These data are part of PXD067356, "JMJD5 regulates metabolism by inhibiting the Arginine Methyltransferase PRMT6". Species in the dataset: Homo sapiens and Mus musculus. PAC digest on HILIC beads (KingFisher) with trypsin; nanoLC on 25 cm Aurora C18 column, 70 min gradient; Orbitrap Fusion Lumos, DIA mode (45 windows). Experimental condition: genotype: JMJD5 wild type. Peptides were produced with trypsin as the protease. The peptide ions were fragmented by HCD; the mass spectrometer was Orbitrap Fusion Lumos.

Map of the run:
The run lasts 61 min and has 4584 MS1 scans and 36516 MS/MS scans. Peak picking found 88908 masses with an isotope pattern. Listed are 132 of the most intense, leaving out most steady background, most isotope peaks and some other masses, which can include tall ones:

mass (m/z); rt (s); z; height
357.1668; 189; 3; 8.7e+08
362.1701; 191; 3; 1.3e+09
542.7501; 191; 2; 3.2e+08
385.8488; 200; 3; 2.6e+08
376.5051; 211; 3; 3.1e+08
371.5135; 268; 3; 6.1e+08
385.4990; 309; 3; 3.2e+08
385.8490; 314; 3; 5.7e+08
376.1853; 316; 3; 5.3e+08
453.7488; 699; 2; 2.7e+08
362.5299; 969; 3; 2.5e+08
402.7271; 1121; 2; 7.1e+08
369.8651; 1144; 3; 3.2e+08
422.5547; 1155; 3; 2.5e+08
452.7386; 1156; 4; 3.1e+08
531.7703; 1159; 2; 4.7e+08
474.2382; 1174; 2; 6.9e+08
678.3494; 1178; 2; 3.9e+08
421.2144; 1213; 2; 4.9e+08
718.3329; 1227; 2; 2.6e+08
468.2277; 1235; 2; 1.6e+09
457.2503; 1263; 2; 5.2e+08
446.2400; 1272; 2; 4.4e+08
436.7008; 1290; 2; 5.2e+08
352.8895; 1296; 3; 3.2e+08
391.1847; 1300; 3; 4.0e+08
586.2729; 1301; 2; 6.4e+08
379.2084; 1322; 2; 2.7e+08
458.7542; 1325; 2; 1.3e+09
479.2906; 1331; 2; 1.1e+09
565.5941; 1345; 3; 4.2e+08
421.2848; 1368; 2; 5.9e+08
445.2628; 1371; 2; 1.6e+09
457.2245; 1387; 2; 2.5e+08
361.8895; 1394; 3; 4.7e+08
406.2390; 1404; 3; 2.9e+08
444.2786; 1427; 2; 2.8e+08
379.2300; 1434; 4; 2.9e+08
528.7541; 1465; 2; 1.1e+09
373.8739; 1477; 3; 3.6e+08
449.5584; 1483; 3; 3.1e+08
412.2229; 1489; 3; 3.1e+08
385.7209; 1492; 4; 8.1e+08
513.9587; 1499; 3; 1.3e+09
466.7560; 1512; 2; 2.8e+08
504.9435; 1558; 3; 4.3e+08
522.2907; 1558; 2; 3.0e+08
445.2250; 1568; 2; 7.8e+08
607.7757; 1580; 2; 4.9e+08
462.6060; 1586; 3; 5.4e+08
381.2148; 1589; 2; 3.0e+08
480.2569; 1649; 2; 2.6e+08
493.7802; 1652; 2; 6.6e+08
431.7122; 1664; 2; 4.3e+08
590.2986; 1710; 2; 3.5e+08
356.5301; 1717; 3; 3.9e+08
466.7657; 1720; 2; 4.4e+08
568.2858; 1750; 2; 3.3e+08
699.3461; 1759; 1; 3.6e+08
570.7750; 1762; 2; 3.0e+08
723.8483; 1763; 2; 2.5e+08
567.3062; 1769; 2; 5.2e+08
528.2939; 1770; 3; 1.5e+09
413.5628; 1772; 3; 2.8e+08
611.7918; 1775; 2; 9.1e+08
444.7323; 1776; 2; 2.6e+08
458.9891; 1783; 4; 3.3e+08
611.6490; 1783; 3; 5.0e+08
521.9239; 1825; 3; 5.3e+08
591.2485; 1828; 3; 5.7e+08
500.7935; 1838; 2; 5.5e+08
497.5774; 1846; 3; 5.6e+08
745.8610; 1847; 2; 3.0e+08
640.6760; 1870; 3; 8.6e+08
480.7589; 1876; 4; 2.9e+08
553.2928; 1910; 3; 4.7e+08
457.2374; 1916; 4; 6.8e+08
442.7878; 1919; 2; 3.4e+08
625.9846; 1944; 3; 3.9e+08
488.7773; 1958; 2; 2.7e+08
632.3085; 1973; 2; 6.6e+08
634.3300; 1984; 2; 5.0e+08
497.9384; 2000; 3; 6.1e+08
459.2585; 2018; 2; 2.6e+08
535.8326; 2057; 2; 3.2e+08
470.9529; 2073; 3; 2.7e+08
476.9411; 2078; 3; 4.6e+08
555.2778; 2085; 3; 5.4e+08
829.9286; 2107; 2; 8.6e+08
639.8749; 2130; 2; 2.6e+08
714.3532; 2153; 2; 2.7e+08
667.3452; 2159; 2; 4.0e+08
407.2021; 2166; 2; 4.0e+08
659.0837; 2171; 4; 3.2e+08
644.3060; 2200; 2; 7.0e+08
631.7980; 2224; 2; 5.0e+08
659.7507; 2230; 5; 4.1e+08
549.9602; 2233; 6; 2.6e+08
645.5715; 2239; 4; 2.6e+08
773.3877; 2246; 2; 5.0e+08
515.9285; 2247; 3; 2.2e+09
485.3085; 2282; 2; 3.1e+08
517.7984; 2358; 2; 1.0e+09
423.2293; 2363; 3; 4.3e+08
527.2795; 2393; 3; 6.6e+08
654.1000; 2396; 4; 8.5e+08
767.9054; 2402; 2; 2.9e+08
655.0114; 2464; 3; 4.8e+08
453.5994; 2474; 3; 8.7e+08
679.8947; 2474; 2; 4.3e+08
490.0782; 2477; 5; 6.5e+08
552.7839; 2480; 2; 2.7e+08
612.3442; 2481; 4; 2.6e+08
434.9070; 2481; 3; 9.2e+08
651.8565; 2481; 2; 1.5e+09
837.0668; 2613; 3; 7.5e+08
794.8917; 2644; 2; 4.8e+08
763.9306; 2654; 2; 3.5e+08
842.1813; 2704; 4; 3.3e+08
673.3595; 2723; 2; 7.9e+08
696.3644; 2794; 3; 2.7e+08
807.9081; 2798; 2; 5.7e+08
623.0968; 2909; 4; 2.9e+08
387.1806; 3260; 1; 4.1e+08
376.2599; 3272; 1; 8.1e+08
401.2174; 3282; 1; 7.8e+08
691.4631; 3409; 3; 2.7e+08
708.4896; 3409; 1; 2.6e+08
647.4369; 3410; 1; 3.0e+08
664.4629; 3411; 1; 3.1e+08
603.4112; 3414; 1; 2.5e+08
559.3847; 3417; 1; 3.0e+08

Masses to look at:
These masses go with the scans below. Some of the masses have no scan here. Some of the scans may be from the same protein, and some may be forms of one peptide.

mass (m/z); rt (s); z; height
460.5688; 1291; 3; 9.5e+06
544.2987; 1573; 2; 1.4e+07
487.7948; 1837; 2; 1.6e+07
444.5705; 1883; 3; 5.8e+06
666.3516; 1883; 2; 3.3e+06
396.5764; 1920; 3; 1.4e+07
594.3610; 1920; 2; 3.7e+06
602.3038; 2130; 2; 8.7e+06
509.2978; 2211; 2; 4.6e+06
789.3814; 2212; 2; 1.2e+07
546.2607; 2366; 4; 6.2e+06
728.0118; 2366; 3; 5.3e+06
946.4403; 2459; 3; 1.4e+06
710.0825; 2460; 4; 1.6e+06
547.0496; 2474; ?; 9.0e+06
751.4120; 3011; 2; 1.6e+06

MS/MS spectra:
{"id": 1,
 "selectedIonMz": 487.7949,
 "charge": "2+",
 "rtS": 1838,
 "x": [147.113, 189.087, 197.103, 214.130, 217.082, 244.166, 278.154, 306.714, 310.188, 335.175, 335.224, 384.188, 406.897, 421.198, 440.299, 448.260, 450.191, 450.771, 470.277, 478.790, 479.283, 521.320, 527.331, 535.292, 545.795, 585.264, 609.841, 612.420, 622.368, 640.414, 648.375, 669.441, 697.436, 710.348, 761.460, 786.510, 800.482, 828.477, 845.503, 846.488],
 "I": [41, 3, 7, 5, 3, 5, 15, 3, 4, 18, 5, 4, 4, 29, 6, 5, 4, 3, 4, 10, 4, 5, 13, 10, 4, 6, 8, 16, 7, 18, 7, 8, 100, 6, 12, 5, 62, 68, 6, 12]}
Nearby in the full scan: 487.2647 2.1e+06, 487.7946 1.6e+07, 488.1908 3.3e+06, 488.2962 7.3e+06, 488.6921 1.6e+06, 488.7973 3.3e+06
Assigned peaks:
y1 147.113
y2 278.154
y3 335.175
y4 448.260
y5 535.292
y6 648.375
y7 761.460
b2 214.130
b4 440.299
b5 527.331
b6 640.414
b7 697.436
b8 828.477
y8-NH3(2+) 450.771
b2-NH3 197.103
b3-NH3 310.188
a6 612.420
a7 669.441
a8 800.482
precursor-H2O(2+) 478.790
precursor-NH3(2+) 479.283
Assignment: GRLLSLGMK (99%)
Source protein: Rho GTPase-activating protein SYDE2 (SYDE2, Q5VT97)

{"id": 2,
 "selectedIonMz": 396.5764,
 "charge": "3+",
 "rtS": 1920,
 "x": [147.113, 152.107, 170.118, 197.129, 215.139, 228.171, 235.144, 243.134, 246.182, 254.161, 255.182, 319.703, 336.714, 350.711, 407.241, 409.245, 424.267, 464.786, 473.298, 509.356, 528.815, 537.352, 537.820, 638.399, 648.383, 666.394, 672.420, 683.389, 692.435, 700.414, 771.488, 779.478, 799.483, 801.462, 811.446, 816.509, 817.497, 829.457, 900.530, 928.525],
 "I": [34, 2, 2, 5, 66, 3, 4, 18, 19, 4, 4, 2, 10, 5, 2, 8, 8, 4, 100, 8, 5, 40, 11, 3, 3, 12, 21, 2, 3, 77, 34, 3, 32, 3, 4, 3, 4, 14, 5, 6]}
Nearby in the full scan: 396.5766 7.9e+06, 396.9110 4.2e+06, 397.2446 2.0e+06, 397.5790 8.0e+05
Assigned peaks:
y1 147.113
y2 246.182
y3 409.245
y6 692.435
y8(2+) 473.298
y9(2+) 537.820
b2 243.134
b6 666.394
b7 779.478
y2-H2O 228.171
y8-NH3(2+) 464.786
y9-H2O(2+) 528.815
b6-H2O 648.383
a2 215.139
a6 638.399
internal PR 254.161
internal PRGL 424.267
internal PRGLI 537.352
internal PRGLIY 700.414
Assignment: LEPRGLIYVK (99%)
Source protein: Rho GTPase-activating protein SYDE2 (SYDE2, Q5VT97)

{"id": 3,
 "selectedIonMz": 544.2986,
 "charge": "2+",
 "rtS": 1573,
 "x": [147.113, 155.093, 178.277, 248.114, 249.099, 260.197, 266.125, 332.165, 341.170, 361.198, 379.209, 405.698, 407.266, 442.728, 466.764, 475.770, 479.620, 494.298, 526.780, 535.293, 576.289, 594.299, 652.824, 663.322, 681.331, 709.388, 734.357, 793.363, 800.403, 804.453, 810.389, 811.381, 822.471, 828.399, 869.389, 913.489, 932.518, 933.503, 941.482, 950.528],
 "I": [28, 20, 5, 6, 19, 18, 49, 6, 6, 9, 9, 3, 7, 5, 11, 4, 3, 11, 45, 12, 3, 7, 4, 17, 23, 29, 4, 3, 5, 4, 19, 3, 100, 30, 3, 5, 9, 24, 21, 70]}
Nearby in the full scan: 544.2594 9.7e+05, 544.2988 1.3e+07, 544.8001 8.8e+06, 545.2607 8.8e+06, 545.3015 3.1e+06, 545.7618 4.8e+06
Assigned peaks:
y1 147.113
y2 260.197
y3 407.266
y4 494.298
y6 709.388
y7 822.471
y8 950.528
y8(2+) 475.770
b2 266.125
b3 379.209
b5 594.299
b6 681.331
b6(2+) 341.170
b7 828.399
b8 941.482
y8-H2O 932.518
y8-NH3 933.503
y8-H2O(2+) 466.764
b2-H2O 248.114
b2-NH3 249.099
b3-H2O 361.198
b5-H2O 576.289
b6-H2O 663.322
b6-H2O(2+) 332.165
b7-H2O 810.389
b7-NH3 811.381
b7-H2O(2+) 405.698
a7 800.403
a8 913.489
precursor-H2O(2+) 535.293
Assignment: HQLSQSFLK (99%)
Source protein: Rho GTPase-activating protein SYDE2 (SYDE2, Q5VT97)

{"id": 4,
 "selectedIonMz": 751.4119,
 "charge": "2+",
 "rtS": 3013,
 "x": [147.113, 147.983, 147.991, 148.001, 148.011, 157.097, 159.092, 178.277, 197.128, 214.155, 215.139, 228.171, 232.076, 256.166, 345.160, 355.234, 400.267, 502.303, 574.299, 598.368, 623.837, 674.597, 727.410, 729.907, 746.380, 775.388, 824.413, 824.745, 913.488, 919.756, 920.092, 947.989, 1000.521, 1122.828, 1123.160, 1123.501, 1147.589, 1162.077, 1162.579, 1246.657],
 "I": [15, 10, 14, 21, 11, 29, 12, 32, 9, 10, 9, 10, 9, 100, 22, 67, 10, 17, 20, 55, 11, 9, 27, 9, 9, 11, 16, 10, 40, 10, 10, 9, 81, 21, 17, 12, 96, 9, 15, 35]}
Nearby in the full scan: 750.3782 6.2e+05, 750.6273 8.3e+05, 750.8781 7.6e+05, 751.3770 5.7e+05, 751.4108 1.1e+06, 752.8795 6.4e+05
Assigned peaks:
y1 147.113
y3 400.267
y5 598.368
y6 727.410
y7 913.488
y8 1000.521
y9 1147.589
y9(2+) 574.299
y10 1246.657
y10(2+) 623.837
b1 157.097
b2 256.166
b3 355.234
b4 502.303
a2 228.171
imm. W 159.092
Assignment: [Carbamyl]-LVVFSWEPTPRK (90%)
Source protein: Rho GTPase-activating protein SYDE2 (SYDE2, Q5VT97)

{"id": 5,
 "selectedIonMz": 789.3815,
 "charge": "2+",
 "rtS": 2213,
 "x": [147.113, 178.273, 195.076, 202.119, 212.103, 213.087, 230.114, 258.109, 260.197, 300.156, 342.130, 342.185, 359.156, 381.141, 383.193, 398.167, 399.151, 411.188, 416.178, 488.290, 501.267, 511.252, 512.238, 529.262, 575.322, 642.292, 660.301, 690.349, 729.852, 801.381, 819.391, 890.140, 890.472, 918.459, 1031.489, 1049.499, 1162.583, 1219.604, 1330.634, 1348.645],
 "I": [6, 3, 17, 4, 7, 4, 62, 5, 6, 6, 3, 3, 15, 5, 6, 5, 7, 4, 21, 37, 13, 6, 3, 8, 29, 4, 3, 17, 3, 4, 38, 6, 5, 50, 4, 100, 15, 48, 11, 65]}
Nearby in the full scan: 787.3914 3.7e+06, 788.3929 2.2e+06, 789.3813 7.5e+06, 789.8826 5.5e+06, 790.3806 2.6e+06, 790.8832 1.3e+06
Assigned peaks:
y1 147.113
y2 260.197
y4 488.290
y5 575.322
y6 690.349
y7 819.391
y8 918.459
y9 1049.499
y10 1162.583
y11 1219.604
y12 1348.645
b2 230.114
b3 359.156
b4 416.178
b5 529.262
b6 660.301
y7-H2O 801.381
y9-H2O 1031.489
y12-H2O 1330.634
y13-H2O(2+) 729.852
b2-H2O 212.103
b2-NH3 213.087
b3-NH3 342.130
b4-H2O 398.167
b4-NH3 399.151
b5-H2O 511.252
b5-NH3 512.238
b6-H2O 642.292
a2 202.119
a5 501.267
internal QE 258.109
internal EGI 300.156
internal PML 342.185
Assignment: TQEGIMVEDSPMLK (99%)
Source protein: Rho GTPase-activating protein SYDE2 (SYDE2, Q5VT97)

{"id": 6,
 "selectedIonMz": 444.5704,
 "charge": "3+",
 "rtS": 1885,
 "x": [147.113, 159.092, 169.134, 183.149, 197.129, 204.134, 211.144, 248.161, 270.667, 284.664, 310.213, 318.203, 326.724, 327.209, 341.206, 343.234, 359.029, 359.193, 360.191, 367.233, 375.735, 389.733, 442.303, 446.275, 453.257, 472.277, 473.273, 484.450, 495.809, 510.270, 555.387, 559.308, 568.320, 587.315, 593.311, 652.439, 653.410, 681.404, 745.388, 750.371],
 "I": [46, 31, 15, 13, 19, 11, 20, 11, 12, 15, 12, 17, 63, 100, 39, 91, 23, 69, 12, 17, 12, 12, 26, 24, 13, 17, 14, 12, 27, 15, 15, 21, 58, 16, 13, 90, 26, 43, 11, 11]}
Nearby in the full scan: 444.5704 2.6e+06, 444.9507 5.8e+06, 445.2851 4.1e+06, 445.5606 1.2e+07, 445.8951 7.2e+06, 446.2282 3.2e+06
Assigned peaks:
y1 147.113
y3 359.193
y4 472.277
y5 559.308
y6 745.388
b4 360.191
b5 473.273
b6 587.315
imm. W 159.092
Assignment: KGSSINWSLPDK (99%)
Source protein: Rho GTPase-activating protein SYDE2 (SYDE2, Q5VT97)
Likely co-fragmented peptide: RKGPELPLVPVK/3 at m/z 444.95, with y3 343.234, y4 442.303, y5 555.387, b5 568.320, y6 652.439, b6 681.404

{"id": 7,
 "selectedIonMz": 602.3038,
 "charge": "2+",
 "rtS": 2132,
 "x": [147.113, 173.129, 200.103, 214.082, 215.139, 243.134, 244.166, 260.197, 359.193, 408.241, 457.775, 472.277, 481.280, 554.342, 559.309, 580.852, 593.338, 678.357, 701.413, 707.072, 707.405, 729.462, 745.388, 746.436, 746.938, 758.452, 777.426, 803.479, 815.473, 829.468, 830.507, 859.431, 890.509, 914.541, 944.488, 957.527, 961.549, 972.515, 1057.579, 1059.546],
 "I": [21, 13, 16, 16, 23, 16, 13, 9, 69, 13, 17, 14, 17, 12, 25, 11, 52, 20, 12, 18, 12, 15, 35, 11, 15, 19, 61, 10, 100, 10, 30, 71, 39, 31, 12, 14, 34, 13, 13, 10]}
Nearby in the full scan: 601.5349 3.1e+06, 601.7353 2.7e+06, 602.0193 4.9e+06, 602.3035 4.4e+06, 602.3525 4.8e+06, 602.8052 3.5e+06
Against scan 6, this peptide measures about 128.10 Da lighter. Shared peaks include that scan's y1, y3, y4, y5 and y6.
Assigned peaks:
y1 147.113
y3 359.193
y4 472.277
y5 559.309
y6 745.388
y7 859.431
y8 972.515
y9 1059.546
b3-H2O 214.082
Assignment: GSSINWSLPDK (99%)
Source protein: Rho GTPase-activating protein SYDE2 (SYDE2, Q5VT97)
Likely co-fragmented peptide: AQIHDLVLVGGSTRIPK/3 at m/z 602.02, with b2 200.103, y2 244.166, b6 678.357, y7 758.452, b7 777.426, y8 815.473, b8 890.509, y9 914.541

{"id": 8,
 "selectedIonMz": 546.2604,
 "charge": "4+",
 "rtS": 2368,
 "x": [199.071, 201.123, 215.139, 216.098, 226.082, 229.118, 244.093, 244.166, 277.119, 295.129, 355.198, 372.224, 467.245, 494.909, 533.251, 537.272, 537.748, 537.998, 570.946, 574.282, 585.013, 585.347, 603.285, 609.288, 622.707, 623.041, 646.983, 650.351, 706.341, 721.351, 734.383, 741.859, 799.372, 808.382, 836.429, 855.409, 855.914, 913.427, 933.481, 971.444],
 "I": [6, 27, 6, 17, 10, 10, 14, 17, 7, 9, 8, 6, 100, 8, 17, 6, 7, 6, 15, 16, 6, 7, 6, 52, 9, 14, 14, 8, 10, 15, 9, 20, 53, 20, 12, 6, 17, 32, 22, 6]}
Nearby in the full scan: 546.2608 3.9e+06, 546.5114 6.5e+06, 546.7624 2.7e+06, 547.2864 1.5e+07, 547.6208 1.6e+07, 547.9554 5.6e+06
Assigned peaks:
y2 244.166
y3 372.224
y5 574.282
y6 721.351
y7 808.382
y8 971.444
y11(2+) 706.341
y12(2+) 741.859
y12(3+) 494.909
y13(2+) 799.372
y13(3+) 533.251
y14(2+) 855.914
y14(3+) 570.946
y15(2+) 913.427
y15(3+) 609.288
y16(3+) 646.983
b2 244.093
y3-NH3 355.198
b2-H2O 226.082
a2 216.098
internal ID-CO 201.123
internal ID 229.118
Assignment: NEIDIDAFRHYSFSDQPK (99%)
Source protein: Rho GTPase-activating protein SYDE2 (SYDE2, Q5VT97)

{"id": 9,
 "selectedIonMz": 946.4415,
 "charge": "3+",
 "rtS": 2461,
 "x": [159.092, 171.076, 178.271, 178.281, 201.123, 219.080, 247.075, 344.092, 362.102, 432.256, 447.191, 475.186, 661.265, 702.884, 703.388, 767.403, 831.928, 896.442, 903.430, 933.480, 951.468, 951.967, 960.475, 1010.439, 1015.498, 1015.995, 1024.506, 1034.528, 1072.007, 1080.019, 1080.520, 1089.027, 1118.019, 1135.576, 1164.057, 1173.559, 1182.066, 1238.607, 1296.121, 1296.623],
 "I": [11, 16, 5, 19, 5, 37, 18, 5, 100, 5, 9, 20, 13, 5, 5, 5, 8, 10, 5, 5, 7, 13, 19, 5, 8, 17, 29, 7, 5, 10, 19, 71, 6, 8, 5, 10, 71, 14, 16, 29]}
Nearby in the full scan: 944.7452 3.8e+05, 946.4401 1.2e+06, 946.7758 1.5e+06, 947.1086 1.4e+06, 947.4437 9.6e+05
Assigned peaks:
y3 432.256
y7 933.480
y8 1034.528
y9 1135.576
y11(2+) 702.884
y12(2+) 767.403
y13(2+) 831.928
y14(2+) 896.442
y15(2+) 960.475
y16(2+) 1024.506
y17(2+) 1089.027
y18(2+) 1182.066
y19(2+) 1238.607
y20(2+) 1296.121
b2 247.075
b3 362.102
b4 475.186
b5 661.265
y15-H2O(2+) 951.468
y15-NH3(2+) 951.967
y16-H2O(2+) 1015.498
y16-NH3(2+) 1015.995
y17-H2O(2+) 1080.019
y17-NH3(2+) 1080.520
y18-NH3(2+) 1173.559
b3-H2O 344.092
a2 219.080
a4 447.191
imm. W 159.092
y11(2+) 13C 703.388
y20(2+) 13C 1296.623
Assignment: DMDLWEQQEEERITTMQLEREK (99%)
Source protein: Eukaryotic translation initiation factor 3 subunit A (EIF3A, Q14152)

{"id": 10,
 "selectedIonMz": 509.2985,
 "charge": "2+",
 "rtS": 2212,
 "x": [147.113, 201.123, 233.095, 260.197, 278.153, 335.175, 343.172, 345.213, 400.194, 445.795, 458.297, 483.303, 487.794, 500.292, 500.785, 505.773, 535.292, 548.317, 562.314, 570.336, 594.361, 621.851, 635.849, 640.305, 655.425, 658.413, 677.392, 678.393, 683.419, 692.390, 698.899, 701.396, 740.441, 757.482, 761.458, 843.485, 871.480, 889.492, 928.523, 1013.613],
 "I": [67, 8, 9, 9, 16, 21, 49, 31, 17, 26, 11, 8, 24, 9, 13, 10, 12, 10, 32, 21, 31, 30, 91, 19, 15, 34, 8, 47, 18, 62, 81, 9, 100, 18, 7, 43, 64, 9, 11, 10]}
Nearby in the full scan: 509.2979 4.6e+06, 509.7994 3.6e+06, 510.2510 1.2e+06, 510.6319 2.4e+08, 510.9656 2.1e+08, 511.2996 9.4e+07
Assigned peaks:
y1 147.113
y2 278.153
y3 335.175
y5 535.292
y7 761.458
b4 483.303
b5 570.336
b6 683.419
b7 740.441
b8 871.480
a6 655.425
a8 843.485
precursor-H2O(2+) 500.292
precursor-NH3(2+) 500.785
Assignment: [Carbamyl]-GRLLSLGMK (40%)
Source protein: Rho GTPase-activating protein SYDE2 (SYDE2, Q5VT97), if the peptide is right

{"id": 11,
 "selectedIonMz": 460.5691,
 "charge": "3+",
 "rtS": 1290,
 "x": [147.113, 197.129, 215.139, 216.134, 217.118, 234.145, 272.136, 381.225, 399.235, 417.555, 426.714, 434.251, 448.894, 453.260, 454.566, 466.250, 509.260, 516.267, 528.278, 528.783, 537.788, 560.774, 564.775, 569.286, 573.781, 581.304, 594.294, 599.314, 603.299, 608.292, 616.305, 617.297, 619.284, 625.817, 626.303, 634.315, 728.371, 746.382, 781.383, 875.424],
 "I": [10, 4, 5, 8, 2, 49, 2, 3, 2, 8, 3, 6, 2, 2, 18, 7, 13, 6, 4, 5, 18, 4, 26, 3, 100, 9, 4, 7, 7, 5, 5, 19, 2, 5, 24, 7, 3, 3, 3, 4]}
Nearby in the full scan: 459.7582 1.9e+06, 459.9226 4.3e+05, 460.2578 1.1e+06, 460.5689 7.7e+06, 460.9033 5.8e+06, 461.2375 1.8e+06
Assigned peaks:
y1 147.113
y2 234.145
y5 634.315
y6 781.383
y7(2+) 426.714
y9(2+) 569.286
y10(3+) 417.555
b3 399.235
b4 528.278
b5 599.314
b6 746.382
b7 875.424
b8(2+) 516.267
b9(2+) 573.781
b10(2+) 617.297
y2-H2O 216.134
y2-NH3 217.118
y5-H2O 616.305
y9-NH3(2+) 560.774
b3-H2O 381.225
b5-H2O 581.304
b6-H2O 728.371
b9-H2O(2+) 564.775
b10-H2O(2+) 608.292
a2 215.139
precursor-H2O(3+) 454.566
internal RD 272.136
Assignment: ELREAFERDSK (99%)
Source protein: Rho GTPase-activating protein SYDE2 (SYDE2, Q5VT97)

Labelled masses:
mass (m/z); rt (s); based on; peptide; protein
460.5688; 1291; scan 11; ELREAFERDSK; SYDE2
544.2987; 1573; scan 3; HQLSQSFLK; SYDE2
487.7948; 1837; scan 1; GRLLSLGMK; SYDE2
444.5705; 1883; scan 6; KGSSINWSLPDK; SYDE2
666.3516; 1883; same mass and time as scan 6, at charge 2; KGSSINWSLPDK; SYDE2
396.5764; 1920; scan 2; LEPRGLIYVK; SYDE2
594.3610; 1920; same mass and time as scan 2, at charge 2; LEPRGLIYVK; SYDE2
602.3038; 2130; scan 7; GSSINWSLPDK; SYDE2
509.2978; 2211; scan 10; [Carbamyl]-GRLLSLGMK (only a guess); SYDE2, if the peptide is right
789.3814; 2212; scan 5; TQEGIMVEDSPMLK; SYDE2
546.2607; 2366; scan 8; NEIDIDAFRHYSFSDQPK; SYDE2
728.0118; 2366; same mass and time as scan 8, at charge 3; NEIDIDAFRHYSFSDQPK; SYDE2
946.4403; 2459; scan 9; DMDLWEQQEEERITTMQLEREK; EIF3A
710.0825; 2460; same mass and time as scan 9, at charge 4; DMDLWEQQEEERITTMQLEREK; EIF3A
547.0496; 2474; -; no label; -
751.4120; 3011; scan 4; [Carbamyl]-LVVFSWEPTPRK; SYDE2

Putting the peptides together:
- Scans 1, 2, 3, 4, 5, 6, 7, 8 and 11: 9 peptides of Rho GTPase-activating protein SYDE2 (SYDE2, Q5VT97). These scans cover residues 198-206, 324-332, 463-476, 508-519, 656-673, 744-755, 782-791 and 864-874 of its 1194 residues. Scan 10 may belong here too.